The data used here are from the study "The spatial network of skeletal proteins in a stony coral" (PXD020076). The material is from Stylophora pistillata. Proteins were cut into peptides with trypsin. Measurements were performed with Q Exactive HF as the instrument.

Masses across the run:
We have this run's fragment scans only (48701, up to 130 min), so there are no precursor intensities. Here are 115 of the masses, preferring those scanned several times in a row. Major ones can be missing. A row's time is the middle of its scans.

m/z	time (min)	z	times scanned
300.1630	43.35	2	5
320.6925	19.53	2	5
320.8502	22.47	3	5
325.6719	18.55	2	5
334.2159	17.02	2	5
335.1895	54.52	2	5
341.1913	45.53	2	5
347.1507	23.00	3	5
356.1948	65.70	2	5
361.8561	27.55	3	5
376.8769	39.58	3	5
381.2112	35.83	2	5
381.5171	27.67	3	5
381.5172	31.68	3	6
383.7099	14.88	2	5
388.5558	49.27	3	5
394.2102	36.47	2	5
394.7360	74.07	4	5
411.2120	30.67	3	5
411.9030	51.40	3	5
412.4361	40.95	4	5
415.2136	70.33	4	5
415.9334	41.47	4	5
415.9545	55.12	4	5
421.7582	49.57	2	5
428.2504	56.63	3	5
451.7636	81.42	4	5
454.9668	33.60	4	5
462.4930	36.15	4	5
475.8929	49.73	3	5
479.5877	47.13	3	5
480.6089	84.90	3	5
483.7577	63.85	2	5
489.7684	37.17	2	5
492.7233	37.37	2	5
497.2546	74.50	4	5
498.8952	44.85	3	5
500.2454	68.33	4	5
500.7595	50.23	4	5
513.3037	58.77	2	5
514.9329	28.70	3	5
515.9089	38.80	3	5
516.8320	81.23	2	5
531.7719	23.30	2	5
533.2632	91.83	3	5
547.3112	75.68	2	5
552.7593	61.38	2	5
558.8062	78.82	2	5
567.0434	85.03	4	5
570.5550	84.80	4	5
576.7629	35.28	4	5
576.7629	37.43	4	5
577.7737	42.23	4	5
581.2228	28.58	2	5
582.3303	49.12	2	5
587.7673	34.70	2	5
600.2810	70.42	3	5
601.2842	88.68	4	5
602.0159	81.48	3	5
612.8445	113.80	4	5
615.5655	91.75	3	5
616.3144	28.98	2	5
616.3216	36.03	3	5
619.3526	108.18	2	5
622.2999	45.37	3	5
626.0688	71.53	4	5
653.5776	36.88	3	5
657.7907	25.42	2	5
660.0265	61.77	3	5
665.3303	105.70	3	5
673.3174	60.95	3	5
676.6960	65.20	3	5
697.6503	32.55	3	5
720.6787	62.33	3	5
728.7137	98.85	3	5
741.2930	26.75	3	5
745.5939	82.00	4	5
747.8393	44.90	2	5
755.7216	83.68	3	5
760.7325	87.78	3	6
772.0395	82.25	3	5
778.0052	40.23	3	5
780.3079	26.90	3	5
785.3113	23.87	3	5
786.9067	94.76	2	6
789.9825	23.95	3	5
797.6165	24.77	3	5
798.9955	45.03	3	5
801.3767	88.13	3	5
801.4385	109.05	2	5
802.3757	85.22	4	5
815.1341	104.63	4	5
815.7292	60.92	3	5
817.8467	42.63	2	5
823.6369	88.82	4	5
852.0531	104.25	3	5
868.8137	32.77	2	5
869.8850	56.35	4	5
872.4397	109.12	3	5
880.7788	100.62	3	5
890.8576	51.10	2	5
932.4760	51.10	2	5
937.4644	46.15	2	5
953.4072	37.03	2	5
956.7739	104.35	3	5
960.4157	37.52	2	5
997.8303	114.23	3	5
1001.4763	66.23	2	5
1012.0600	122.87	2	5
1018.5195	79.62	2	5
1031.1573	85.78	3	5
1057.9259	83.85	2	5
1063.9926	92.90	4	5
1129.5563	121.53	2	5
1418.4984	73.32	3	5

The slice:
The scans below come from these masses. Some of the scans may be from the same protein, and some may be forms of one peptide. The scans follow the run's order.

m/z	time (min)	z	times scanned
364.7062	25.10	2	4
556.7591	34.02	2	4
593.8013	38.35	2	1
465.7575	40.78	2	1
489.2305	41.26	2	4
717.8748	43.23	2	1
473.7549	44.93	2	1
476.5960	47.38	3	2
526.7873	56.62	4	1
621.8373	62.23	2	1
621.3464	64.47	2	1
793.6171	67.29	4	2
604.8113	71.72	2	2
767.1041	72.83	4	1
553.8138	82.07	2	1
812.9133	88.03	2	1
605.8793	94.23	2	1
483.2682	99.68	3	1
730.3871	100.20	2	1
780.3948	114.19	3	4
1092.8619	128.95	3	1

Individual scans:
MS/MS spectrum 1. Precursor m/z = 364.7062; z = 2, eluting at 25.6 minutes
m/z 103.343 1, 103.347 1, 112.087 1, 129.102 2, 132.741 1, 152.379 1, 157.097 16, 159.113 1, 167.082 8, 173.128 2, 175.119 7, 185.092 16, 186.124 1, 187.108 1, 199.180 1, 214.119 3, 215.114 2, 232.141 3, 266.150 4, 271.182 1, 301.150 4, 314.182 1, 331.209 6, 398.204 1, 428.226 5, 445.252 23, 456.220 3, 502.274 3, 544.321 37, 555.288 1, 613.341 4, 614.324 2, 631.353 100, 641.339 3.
Leading candidate: PSVNVGR [0.99]
Ion assignments:
y1	175.119
y2	232.141
y3	331.209
y4	445.252
y5	544.321
y6	631.353
b2	185.092
b4	398.204
y2-NH3	215.114
y3-NH3	314.182
y4-NH3	428.226
y6-H2O	613.341
y6-NH3	614.324
b2-H2O	167.082
b3-H2O	266.150
a2	157.097
int SV-CO	159.113
int VN-CO	186.124
int SV	187.108
int VN	214.119
int SVN	301.150
imm(R-NH3)	112.087

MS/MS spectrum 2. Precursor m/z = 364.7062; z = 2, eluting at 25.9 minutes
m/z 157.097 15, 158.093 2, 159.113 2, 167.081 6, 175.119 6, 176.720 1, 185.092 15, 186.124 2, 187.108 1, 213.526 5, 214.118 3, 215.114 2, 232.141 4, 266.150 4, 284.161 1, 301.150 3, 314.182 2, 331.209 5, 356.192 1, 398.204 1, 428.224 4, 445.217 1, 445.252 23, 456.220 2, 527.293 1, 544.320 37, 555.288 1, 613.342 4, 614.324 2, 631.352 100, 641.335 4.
Same precursor as scan 1 and at about the same time. The peaks in common include scan 1's b2, b4, y1, y2, y3, y4, y5 and y6.
Leading candidate: PSVNVGR [0.99]
Ion assignments:
y1	175.119
y2	232.141
y3	331.209
y4	445.252
y5	544.320
y6	631.352
b2	185.092
b3	284.161
b4	398.204
y1-NH3	158.093
y2-NH3	215.114
y3-NH3	314.182
y4-NH3	428.224
y5-NH3	527.293
y6-H2O	613.342
y6-NH3	614.324
b2-H2O	167.081
b3-H2O	266.150
a2	157.097
p-NH3++	356.192
int SV-CO	159.113
int VN-CO	186.124
int SV	187.108
int VN	214.118
int SVN	301.150

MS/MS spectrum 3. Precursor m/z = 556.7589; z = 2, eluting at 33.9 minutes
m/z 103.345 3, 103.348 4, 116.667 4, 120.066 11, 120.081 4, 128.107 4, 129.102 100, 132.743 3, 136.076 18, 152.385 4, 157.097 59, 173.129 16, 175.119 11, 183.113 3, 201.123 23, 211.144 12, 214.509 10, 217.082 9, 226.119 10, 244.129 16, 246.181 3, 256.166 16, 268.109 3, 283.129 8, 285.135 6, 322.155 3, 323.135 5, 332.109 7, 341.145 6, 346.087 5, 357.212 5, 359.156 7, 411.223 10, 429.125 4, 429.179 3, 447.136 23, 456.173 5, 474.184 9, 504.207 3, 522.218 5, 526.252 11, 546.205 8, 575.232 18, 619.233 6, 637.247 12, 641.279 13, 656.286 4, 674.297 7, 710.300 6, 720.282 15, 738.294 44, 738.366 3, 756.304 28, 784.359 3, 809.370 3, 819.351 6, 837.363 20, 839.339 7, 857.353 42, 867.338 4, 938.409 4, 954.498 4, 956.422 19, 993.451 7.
Leading candidate: GVVTDDDKYT [0.99]
Ion assignments:
y1	120.066
y2	283.129
y3	411.223
y4	526.252
y5	641.279
y6	756.304
y7	857.353
y7++	429.179
y8	956.422
b2	157.097
b3	256.166
b4	357.212
b9	993.451
y6-H2O	738.294
y7-H2O	839.339
y8-H2O	938.409
a2	129.102
int VT-CO	173.129
int VT-H2O	183.113
int VT	201.123
int TD	217.082
int DK	244.129
int TDD	332.109
int DDD	346.087
int DDK	359.156
int TDDD	447.136
int DDDK	474.184
int DDKY	522.218
imm(Y)	136.076

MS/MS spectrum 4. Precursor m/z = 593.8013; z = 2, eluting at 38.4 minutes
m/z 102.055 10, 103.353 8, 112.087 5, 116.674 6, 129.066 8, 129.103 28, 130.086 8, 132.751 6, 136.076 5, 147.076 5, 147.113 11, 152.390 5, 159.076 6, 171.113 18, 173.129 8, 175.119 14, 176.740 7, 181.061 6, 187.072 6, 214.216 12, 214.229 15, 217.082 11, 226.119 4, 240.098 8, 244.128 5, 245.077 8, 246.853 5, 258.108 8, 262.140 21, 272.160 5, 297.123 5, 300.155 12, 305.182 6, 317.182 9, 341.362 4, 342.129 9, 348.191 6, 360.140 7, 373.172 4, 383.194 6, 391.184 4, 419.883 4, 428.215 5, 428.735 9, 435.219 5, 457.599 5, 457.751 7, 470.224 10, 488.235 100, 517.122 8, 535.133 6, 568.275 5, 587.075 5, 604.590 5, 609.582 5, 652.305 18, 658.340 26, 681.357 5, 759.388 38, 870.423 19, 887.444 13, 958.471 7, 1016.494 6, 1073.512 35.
Leading candidate: LGEQTGLPEDK [0.99]
Ion assignments:
y1	147.113
y2	262.140
y3	391.184
y4	488.235
y6	658.340
y7	759.388
y8	887.444
y9	1016.494
y10	1073.512
b2	171.113
b3	300.155
b4	428.215
y1-H2O	129.103
y1-NH3	130.086
y2-H2O	244.128
y3-H2O	373.172
y4-H2O	470.224
y8-NH3	870.423
y8-H2O++	435.219
b6-H2O	568.275
b7-H2O	681.357
a3	272.160
int TG	159.076
int GE	187.072
int ED-CO	217.082
int EQ-H2O	240.098
int ED	245.077
int EQ	258.108
int PED	342.129
imm(E)	102.055

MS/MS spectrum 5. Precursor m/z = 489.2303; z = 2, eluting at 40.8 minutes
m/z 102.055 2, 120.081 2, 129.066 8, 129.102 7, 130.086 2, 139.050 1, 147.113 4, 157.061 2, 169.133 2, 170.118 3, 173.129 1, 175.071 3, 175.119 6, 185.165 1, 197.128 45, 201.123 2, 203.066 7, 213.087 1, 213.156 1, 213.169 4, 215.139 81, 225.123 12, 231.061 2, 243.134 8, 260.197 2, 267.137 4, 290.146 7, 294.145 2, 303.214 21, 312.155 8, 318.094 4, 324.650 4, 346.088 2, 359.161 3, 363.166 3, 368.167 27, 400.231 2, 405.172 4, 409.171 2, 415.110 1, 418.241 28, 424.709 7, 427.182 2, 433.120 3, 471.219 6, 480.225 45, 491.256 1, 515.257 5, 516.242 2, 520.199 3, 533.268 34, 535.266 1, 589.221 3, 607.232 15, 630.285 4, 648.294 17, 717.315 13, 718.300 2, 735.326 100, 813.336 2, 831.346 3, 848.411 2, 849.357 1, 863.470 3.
Leading candidate: EISDDDRK [0.99]
Ion assignments:
y1	147.113
y2	303.214
y3	418.241
y4	533.268
y4++	267.137
y5	648.294
y5++	324.650
y6	735.326
y6++	368.167
y7	848.411
y7++	424.709
b2	243.134
b7	831.346
y1-H2O	129.102
y1-NH3	130.086
y3-H2O	400.231
y4-H2O	515.257
y4-NH3	516.242
y5-H2O	630.285
y6-H2O	717.315
y6-NH3	718.300
y6-H2O++	359.161
b2-H2O	225.123
b3-H2O	312.155
b4-H2O	427.182
b7-H2O	813.336
a1	102.055
a2	215.139
p-H2O++	480.225
int IS-CO	173.129
int SD-CO	175.071
int IS	201.123
int SD	203.066
int DD	231.061
int SDD	318.094
int DDD	346.088
int SDDD	433.120

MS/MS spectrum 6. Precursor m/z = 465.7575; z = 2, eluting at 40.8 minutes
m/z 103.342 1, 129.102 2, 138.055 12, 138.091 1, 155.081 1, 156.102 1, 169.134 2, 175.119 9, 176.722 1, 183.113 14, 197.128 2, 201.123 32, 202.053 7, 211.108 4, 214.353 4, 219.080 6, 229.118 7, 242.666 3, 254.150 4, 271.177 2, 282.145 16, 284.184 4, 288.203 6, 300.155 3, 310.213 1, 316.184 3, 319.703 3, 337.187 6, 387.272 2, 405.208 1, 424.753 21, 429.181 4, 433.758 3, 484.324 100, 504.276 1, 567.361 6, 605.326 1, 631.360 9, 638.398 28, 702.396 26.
Leading candidate: EVAM(+15.99)PVLR [0.99]
Ion assignments:
y1	175.119
y2	288.203
y3	387.272
y4	484.324
y4++	242.666
y5	631.360
y5++	316.184
y6	702.396
b2	229.118
b3	300.155
y2-NH3	271.177
y5-CH4SO	567.361
y5-CH4SO++	284.184
y6-CH4SO	638.398
b2-H2O	211.108
b3-H2O	282.145
b4-H2O	429.181
a2	201.123
p-CH4SO++	433.758
int PV-CO	169.134
int PV	197.128
int AM(+15.99)	219.080
int PVL	310.213

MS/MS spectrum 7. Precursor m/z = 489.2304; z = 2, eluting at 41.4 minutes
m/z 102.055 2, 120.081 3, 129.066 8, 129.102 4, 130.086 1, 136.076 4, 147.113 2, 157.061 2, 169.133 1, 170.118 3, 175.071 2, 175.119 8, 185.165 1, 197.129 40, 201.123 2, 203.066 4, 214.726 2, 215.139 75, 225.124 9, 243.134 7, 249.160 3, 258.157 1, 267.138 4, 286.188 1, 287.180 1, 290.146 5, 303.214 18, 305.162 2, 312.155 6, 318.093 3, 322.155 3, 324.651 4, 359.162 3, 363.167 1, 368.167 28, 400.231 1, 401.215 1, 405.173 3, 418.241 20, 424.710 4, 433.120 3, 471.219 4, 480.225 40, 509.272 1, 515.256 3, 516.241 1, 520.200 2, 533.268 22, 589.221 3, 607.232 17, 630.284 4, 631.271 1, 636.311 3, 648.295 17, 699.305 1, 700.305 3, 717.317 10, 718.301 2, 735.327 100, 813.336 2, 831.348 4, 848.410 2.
The same precursor as scan 5. The peaks in common include scan 5's y4, y4++, y5, y5++, y6, y6++, y7 and y7++.
Leading candidate: EISDDDRK [0.99]
Ion assignments:
y1	147.113
y2	303.214
y3	418.241
y4	533.268
y4++	267.138
y5	648.295
y5++	324.651
y6	735.327
y6++	368.167
y7	848.410
y7++	424.710
b2	243.134
b7	831.348
y1-H2O	129.102
y1-NH3	130.086
y2-NH3	286.188
y3-H2O	400.231
y3-NH3	401.215
y4-H2O	515.256
y4-NH3	516.241
y5-H2O	630.284
y5-NH3	631.271
y6-H2O	717.317
y6-NH3	718.301
y6-H2O++	359.162
b2-H2O	225.124
b3-H2O	312.155
b7-H2O	813.336
a1	102.055
a2	215.139
p-H2O++	480.225
int SD-CO	175.071
int IS	201.123
int SD	203.066
int SDD	318.093
int SDDD	433.120

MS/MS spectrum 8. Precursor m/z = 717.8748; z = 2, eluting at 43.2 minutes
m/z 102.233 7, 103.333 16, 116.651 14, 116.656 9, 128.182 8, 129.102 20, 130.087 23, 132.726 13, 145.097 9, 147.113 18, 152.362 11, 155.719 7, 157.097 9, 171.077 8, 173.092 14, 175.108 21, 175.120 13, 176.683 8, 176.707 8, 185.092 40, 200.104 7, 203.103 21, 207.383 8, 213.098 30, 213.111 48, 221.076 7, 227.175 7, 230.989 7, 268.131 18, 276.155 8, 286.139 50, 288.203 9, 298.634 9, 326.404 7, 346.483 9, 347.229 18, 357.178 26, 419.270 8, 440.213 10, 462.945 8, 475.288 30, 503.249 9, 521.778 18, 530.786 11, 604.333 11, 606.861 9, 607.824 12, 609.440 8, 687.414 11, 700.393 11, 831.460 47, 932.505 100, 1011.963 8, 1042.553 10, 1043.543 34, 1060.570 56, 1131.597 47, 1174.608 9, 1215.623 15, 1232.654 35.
Leading candidate: TTTAQTLNEGASLK [0.99]
Ion assignments:
y1	147.113
y3	347.229
y5	475.288
y6	604.333
y8	831.460
y9	932.505
y10	1060.570
y10++	530.786
y11	1131.597
y12	1232.654
b2	203.103
b5	503.249
y1-H2O	129.102
y1-NH3	130.087
y10-H2O	1042.553
y10-NH3	1043.543
y10-H2O++	521.778
y12-NH3	1215.623
y12-H2O++	607.824
b2-H2O	185.092
b3-H2O	286.139
b4-H2O	357.178
a2	175.108
a3	276.155
int TA-CO	145.097
int TA	173.092
int AQ	200.104

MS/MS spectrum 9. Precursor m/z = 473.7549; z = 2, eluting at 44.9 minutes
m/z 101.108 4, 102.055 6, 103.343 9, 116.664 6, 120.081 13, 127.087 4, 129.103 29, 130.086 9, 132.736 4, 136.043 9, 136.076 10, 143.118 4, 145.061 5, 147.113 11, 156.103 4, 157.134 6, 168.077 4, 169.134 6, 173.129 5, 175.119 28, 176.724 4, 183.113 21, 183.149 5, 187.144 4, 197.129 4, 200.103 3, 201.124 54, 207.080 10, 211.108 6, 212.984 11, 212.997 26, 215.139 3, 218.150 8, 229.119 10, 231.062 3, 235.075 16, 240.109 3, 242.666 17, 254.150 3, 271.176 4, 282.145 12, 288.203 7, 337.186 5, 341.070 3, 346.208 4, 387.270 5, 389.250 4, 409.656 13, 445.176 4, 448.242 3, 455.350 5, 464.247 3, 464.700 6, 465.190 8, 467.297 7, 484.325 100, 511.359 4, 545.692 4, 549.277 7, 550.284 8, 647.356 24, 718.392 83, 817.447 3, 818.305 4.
Compared with scan 6, the neutral mass is about 15.99 Da heavier. Recurring here: that scan's b2, y1, y2, y3, y4 and y4++. Moved by the same mass: scan 6's y5 to 647.356, y6 to 718.392.
Leading candidate: EVAM(+31.99)PVLR [0.90]
Ion assignments:
y1	175.119
y2	288.203
y3	387.270
y4	484.325
y4++	242.666
y5	647.356
y6	718.392
b2	229.119
y2-NH3	271.176
y4-NH3	467.297
b2-H2O	211.108
b3-H2O	282.145
b4-H2O	445.176
a1	102.055
a2	201.124
int PV-CO	169.134
int PV	197.129
int AM(+31.99)-CO	207.080
int AM(+31.99)	235.075

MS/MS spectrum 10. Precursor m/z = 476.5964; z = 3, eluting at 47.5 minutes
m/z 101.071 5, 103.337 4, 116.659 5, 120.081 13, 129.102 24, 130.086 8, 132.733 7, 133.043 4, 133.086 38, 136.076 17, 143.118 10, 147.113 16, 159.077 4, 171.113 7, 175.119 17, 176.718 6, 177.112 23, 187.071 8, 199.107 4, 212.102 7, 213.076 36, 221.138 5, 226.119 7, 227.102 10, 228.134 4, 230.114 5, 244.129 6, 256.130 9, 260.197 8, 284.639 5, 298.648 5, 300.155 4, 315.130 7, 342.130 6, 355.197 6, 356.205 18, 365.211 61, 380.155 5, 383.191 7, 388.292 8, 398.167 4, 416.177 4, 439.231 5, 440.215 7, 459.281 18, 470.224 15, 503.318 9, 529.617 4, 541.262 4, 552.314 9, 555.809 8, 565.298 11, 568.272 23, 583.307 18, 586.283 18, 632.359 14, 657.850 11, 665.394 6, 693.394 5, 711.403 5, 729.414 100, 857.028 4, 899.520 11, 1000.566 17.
Against scan 4, this peptide measures about 241.18 Da heavier. Shared peaks include that scan's b2, b3 and y1. Shifted by that mass: that scan's y2 to 503.318 (y4 here), y3 to 632.359 (y5 here), y4 to 729.414 (y6 here), y6 to 899.520 (y8 here), y7 to 1000.566 (y9 here).
Leading candidate: LGEQTGLPEDKLK [0.99]
Ion assignments:
y1	147.113
y2	260.197
y3	388.292
y4	503.318
y5	632.359
y6	729.414
y6++	365.211
y8	899.520
y9	1000.566
y12++	657.850
b2	171.113
b3	300.155
b6	586.283
y1-H2O	129.102
y1-NH3	130.086
y6-H2O	711.403
y6-H2O++	356.205
y10-H2O++	555.809
b6-H2O	568.272
a2	143.118
int TG	159.077
int GE	187.071
int PE-CO	199.107
int QT-H2O	212.102
int PE	227.102
int QT	230.114
int DK	244.129
int GEQ	315.130
int PED	342.130
int GEQT	416.177
int PEDK	470.224
int PEDKL	583.307
imm(Q)	101.071

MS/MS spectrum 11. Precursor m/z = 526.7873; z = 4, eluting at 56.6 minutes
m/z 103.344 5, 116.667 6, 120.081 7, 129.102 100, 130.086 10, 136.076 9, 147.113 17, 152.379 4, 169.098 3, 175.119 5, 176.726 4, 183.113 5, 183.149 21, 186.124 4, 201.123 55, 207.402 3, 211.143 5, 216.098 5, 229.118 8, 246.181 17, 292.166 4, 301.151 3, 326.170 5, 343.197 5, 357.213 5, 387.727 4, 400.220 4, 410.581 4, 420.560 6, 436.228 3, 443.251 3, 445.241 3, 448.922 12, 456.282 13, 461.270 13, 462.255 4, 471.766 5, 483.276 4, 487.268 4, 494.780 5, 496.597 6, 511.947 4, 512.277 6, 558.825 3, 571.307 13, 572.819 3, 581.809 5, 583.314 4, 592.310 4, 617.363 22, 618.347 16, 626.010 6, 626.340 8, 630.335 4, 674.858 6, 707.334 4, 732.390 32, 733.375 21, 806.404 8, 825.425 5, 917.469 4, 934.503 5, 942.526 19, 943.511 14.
Leading candidate: unidentified

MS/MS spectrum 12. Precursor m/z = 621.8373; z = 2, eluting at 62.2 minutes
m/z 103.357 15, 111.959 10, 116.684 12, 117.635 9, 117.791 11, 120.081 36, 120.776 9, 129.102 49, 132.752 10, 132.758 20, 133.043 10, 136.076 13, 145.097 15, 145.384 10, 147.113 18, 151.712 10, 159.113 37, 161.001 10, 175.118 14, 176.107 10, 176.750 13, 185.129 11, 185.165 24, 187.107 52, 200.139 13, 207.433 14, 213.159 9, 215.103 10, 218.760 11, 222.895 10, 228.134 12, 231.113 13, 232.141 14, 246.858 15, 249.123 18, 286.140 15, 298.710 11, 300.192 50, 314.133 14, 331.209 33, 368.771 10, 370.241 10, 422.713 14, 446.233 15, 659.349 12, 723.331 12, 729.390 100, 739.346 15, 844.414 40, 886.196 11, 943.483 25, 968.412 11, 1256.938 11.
Compared with scan 1, this peptide measures about 514.26 Da heavier. Shared peaks include scan 1's y1, y2 and y3.
Leading candidate: SVLVDPSVN(+0.98)VGR [0.99]
Ion assignments:
y1	175.118
y2	232.141
y3	331.209
y4	446.233
y7	729.390
y8	844.414
y8++	422.713
y9	943.483
b2	187.107
b3	300.192
a2	159.113
int VL-CO	185.165
int VL	213.159
int VD	215.103

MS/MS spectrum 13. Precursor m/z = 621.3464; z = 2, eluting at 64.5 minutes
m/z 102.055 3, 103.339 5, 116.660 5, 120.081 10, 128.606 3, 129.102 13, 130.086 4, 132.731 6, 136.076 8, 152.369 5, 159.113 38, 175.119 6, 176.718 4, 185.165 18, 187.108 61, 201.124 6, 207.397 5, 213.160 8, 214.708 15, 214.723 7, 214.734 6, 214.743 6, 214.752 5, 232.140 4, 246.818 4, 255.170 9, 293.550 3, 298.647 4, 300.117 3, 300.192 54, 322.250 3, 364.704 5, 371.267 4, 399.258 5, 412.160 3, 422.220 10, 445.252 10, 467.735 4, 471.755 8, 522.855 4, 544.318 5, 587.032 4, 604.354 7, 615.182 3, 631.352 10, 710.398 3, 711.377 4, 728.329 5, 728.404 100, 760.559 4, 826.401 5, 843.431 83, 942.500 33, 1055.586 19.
Relative to scan 12, this peptide measures about 0.98 Da lighter. The peaks in common include that scan's b2, b3, y1 and y2. Moved by the same mass, divided by the ion's charge: that scan's y4 to 445.252, y7 to 728.404, y8 to 843.431, y8++ to 422.220, y9 to 942.500.
Leading candidate: SVLVDPSVNVGR [0.99]
Ion assignments:
y1	175.119
y2	232.140
y4	445.252
y5	544.318
y6	631.352
y7	728.404
y7++	364.704
y8	843.431
y8++	422.220
y9	942.500
y9++	471.755
y10	1055.586
b2	187.108
b3	300.192
b4	399.258
y7-H2O	710.398
y7-NH3	711.377
y8-NH3	826.401
a2	159.113
a4	371.267
int VL-CO	185.165
int VL	213.160
int DPS	300.117

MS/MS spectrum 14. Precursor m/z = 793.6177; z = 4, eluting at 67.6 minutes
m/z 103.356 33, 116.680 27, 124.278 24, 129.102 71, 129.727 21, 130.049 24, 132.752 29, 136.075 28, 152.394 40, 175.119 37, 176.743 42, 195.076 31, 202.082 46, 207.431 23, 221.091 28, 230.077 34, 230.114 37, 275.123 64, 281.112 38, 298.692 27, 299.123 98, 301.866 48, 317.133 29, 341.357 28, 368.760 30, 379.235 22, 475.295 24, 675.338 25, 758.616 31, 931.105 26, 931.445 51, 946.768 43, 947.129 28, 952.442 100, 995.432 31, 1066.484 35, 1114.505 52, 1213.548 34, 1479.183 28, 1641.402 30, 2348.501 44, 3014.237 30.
Leading candidate: DNVKIQEDPNN(+0.98)SNYTITSANRNDAGTYR [0.25] / DNVKIQEDPN(+0.98)NSNYTITSANRNDAGTYR [0.10]
Ion assignments (best match):
y1	175.119
y8	952.442
y9	1066.484
b2	230.077
a2	202.082
imm(Y)	136.075

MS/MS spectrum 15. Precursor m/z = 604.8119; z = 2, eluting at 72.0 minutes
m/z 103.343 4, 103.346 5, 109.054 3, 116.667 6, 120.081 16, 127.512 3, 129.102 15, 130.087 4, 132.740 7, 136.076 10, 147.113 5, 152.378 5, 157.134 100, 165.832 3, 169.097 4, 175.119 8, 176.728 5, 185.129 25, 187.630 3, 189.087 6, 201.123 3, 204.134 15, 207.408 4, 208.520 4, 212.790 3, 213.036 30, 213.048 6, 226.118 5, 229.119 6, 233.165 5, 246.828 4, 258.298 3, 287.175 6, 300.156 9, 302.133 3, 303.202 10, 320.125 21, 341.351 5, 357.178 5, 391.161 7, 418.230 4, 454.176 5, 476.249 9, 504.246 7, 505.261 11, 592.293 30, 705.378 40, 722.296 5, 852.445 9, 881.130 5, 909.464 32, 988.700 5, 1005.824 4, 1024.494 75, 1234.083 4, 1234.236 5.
Leading candidate: AIDGFLSSDVGK [0.99]
Ion assignments:
y1	147.113
y2	204.134
y3	303.202
y4	418.230
y5	505.261
y6	592.293
y7	705.378
y8	852.445
y9	909.464
y10	1024.494
b2	185.129
b3	300.156
b4	357.178
b5	504.246
y1-H2O	129.102
y1-NH3	130.087
a2	157.134
a5	476.249
int LS	201.123
int ID	229.119
int SDV	302.133
int DGF	320.125
imm(F)	120.081

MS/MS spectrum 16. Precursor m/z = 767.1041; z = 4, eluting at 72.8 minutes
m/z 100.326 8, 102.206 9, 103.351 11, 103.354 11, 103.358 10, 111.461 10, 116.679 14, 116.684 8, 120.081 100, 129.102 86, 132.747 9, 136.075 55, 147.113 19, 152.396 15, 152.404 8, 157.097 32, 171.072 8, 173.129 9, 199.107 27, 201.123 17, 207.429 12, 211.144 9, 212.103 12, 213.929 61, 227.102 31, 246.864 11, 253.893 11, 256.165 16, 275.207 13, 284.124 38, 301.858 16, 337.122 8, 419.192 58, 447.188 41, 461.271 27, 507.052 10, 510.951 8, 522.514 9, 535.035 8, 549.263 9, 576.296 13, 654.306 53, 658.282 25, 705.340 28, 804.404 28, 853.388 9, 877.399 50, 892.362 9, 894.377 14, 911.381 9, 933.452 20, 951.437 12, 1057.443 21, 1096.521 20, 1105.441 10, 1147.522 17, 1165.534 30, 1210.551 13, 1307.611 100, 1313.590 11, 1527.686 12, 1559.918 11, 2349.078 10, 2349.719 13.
Leading candidate: GVVTDDDKYTAFPEGYPNYEVEDGEKK [0.99]
Ion assignments:
y1	147.113
y2	275.207
y4	461.271
y5	576.296
y6	705.340
y7	804.404
y8	933.452
y9	1096.521
y10	1210.551
y11	1307.611
y11++	654.306
y13	1527.686
y15++	877.399
b2	157.097
b3	256.165
b11	1165.534
b11-H2O	1147.522
a2	129.102
int VT-CO	173.129
int PE-CO	199.107
int VT	201.123
int PN	212.103
int PE	227.102
int PEG	284.124
int PEGY	447.188
int PEGYPN	658.282
imm(F)	120.081
imm(Y)	136.075

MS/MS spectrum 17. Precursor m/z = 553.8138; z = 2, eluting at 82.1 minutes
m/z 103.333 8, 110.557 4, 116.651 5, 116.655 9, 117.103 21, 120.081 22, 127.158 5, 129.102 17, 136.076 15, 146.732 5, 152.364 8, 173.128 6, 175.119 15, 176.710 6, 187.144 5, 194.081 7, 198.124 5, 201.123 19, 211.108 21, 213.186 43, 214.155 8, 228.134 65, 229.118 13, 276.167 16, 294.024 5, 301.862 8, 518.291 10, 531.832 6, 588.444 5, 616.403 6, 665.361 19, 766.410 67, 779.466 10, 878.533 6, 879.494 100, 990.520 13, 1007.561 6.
Leading candidate: VQITFLETR [0.99]
Ion assignments:
y1	175.119
y2	276.167
y4	518.291
y5	665.361
y6	766.410
y7	879.494
y8	1007.561
b2	228.134
y8-NH3	990.520
b2-NH3	211.108
imm(F)	120.081

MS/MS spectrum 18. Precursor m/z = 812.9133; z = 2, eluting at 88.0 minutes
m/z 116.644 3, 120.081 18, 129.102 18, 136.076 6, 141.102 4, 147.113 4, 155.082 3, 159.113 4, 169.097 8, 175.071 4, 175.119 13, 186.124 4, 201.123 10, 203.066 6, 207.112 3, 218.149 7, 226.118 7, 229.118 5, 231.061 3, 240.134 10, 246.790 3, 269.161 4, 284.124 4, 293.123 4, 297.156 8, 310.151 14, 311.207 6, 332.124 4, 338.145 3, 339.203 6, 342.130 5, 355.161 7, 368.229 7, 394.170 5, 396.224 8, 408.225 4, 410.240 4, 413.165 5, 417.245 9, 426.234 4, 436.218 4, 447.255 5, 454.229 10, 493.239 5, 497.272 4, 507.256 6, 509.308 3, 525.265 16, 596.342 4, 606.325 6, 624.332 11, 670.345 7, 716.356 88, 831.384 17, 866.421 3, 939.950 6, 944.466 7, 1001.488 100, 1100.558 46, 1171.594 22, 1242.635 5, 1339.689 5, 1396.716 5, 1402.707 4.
Leading candidate: DLGPAAVGLDPSDLER [0.99]
Ion assignments:
y1	175.119
y3	417.245
y6	716.356
y7	831.384
y8	944.466
y9	1001.488
y10	1100.558
y11	1171.594
y12	1242.635
y13	1339.689
y13++	670.345
y14	1396.716
b2	229.118
b5	454.229
b6	525.265
b7	624.332
b5-H2O	436.218
b6-H2O	507.256
b7-H2O	606.325
a2	201.123
a5	426.234
a6	497.272
a7	596.342
int PA-CO	141.102
int GP	155.082
int PA	169.097
int SD-CO	175.071
int SD	203.066
int GPA	226.118
int PAA	240.134
int GPAA	297.156
int LGPA	339.203
int PAAVG	396.224
int PAAVGL	509.308

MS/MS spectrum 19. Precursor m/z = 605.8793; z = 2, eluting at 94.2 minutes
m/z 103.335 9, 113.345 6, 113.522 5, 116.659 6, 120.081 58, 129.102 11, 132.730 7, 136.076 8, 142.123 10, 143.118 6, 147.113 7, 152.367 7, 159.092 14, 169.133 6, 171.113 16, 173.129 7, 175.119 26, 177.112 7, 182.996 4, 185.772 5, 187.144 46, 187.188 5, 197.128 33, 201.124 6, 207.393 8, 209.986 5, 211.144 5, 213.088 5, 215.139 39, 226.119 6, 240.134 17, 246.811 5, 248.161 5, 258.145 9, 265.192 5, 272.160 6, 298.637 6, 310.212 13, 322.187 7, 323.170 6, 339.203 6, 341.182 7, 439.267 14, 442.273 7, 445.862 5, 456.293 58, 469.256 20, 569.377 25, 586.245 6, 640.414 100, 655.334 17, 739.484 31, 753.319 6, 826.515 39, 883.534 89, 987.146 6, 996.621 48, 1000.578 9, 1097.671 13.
Leading candidate: ITLGSVAIPLAR [0.99]
Ion assignments:
y1	175.119
y4	456.293
y5	569.377
y6	640.414
y7	739.484
y8	826.515
y9	883.534
y9++	442.273
y10	996.621
y11	1097.671
b2	215.139
y4-NH3	439.267
b2-H2O	197.128
b3-H2O	310.212
a2	187.144
int LG-CO	143.118
int LG	171.113
int IP	211.144
int LGS-H2O	240.134
int LGS	258.145
int TLG	272.160

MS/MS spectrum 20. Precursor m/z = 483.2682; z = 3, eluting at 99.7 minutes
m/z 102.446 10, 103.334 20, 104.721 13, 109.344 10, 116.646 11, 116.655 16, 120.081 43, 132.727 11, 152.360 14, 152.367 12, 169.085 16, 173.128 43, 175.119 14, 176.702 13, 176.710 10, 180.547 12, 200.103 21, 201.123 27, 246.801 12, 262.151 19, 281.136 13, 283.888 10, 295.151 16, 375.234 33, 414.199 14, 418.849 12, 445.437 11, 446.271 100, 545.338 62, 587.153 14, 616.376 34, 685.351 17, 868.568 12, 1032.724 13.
Leading candidate: SIAQLGDFAVALSR [0.99]
Ion assignments:
y1	175.119
y2	262.151
y3	375.234
y4	446.271
y5	545.338
y6	616.376
b2	201.123
b7	685.351
a2	173.128
int AQ	200.103
int QLGD	414.199
imm(F)	120.081

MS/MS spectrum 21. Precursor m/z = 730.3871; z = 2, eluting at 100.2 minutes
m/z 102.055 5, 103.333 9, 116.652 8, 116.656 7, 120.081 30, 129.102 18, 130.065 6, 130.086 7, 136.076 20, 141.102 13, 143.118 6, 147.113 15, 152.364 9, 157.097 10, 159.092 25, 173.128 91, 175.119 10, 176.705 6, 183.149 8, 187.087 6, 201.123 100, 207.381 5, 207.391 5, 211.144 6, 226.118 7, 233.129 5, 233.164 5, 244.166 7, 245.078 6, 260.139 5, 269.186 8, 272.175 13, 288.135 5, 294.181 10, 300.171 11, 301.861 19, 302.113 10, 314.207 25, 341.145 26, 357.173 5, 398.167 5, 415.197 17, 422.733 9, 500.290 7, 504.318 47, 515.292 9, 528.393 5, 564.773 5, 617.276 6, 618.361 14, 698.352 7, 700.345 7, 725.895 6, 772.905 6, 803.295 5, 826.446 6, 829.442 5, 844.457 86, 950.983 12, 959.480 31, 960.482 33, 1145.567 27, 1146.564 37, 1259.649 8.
Leading candidate: SIIWDPENPLFK selected as M+1 [0.99]
Ion assignments:
y1	147.113
y2	294.181
y4	504.318
y5	618.361
y7	844.457
y7++	422.733
y8	959.480
y9	1145.567
b2	201.123
b3	314.207
b4	500.290
y1-H2O	129.102
y1-NH3	130.086
y7-H2O	826.446
y9-NH3++	564.773
a2	173.128
int PL-CO	183.149
int PL	211.144
int IW-CO	272.175
int IW	300.171
int WD	302.113
int PEN	341.145
int IWD	415.197
int PENPLF	698.352
imm(E)	102.055
imm(F)	120.081
imm(W)	159.092
y8 isotope	960.482
y9 isotope	1146.564

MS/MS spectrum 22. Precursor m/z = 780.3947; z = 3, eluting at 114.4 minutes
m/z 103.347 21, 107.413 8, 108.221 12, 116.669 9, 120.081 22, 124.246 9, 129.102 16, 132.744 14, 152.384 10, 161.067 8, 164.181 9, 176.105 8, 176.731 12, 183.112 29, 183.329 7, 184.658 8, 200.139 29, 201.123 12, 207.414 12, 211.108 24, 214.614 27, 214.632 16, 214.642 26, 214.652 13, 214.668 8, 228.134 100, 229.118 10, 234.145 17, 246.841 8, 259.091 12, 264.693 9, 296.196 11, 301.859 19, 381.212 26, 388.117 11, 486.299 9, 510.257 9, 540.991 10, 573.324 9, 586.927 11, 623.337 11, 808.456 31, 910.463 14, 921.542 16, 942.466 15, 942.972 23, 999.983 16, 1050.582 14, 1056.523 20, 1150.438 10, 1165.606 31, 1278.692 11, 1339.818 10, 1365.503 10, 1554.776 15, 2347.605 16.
Leading candidate: INLDSLEEM(+15.99)LDELGKLEFSK [0.99]
Ion assignments:
y2	234.145
y3	381.212
y4	510.257
y5	623.337
y7	808.456
y8	921.542
y9	1050.582
y10	1165.606
y11	1278.692
y13	1554.776
y16++	942.466
y17++	999.983
y18++	1056.523
b2	228.134
y1-H2O	129.102
y16-CH4SO++	910.463
b2-NH3	211.108
a2	200.139
int SL-H2O	183.112
int SL	201.123
int LD	229.118
int EE	259.091
imm(F)	120.081
y16++ isotope	942.972

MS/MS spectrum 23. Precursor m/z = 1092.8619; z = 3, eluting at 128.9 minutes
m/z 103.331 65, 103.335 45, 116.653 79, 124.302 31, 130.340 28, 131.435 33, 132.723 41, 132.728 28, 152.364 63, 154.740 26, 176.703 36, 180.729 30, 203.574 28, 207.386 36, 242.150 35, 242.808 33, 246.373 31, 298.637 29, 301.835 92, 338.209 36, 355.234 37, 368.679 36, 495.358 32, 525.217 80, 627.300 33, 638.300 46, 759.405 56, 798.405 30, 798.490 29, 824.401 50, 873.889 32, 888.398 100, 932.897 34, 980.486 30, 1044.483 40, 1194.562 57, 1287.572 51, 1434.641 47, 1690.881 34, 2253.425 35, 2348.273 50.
Leading candidate: QLLAGFEPSELAELAGDVFDQGVSYLC(+57.02)M(+15.99)AK selected as M+2 [0.90]
Ion assignments:
y4	525.217
y5	638.300
y7	888.398
y9	1044.483
y11	1287.572
y12	1434.641
b2	242.150
b3	355.234
b7	759.405
y7-CH4SO	824.401
y9-CH4SO	980.486
b3-NH3	338.209
int PSELAE	627.300

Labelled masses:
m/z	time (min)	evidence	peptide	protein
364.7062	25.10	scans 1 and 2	PSVNVGR	Uncharacterized protein (A0A2B4SQ90)
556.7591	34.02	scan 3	GVVTDDDKYT	Uncharacterized protein (A0A2B4SQ90)
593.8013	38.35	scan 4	LGEQTGLPEDK	Otoa
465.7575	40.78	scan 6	EVAM(+15.99)PVLR	Otoa
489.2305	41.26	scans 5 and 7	EISDDDRK	Uncharacterized protein (A0A2B4SQ90)
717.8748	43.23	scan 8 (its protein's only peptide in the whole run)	TTTAQTLNEGASLK	HMCN2 (rests on one peptide)
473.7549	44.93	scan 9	EVAM(+31.99)PVLR	Otoa
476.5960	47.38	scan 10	LGEQTGLPEDKLK	Otoa
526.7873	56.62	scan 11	no label	-
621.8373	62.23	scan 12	SVLVDPSVN(+0.98)VGR	Uncharacterized protein (A0A2B4SQ90)
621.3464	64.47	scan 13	SVLVDPSVNVGR	Uncharacterized protein (A0A2B4SQ90)
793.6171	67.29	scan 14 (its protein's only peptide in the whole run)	DNVKIQEDPNN(+0.98)SNYTITSANRNDAGTYR (only a guess)	HMCN2, if the peptide is right (rests on one peptide)
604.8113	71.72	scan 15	AIDGFLSSDVGK	Otoa
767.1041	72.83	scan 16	GVVTDDDKYTAFPEGYPNYEVEDGEKK	Uncharacterized protein (A0A2B4SQ90)
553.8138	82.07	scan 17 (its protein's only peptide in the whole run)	VQITFLETR	CUB domain-containing protein (A0A2B4SHM0) (rests on one peptide)
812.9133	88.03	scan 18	DLGPAAVGLDPSDLER	Otoa
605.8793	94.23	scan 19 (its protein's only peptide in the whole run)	ITLGSVAIPLAR	Tctn2 (rests on one peptide)
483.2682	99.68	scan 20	SIAQLGDFAVALSR	Otoa
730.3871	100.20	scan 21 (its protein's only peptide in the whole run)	SIIWDPENPLFK selected as M+1	EFNB1 (rests on one peptide)
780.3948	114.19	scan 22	INLDSLEEM(+15.99)LDELGKLEFSK	Otoa
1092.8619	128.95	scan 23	QLLAGFEPSELAELAGDVFDQGVSYLC(+57.02)M(+15.99)AK selected as M+2	Otoa

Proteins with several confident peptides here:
- Scans 1, 2, 3, 5, 7, 12, 13 and 16: 5 peptides of Uncharacterized protein (AWC38_SpisGene4534, A0A2B4SQ90). These scans cover residues 232-239, 286-312 and 323-334 of its 363 residues.
- Scans 4, 6, 9, 10, 15, 18, 20, 22 and 23: 8 peptides of Otoancorin (Otoa, A0A2B4SUC9). These scans cover residues 214-243, 462-473, 491-498, 513-526, 683-695 and 786-821 of its 1163 residues.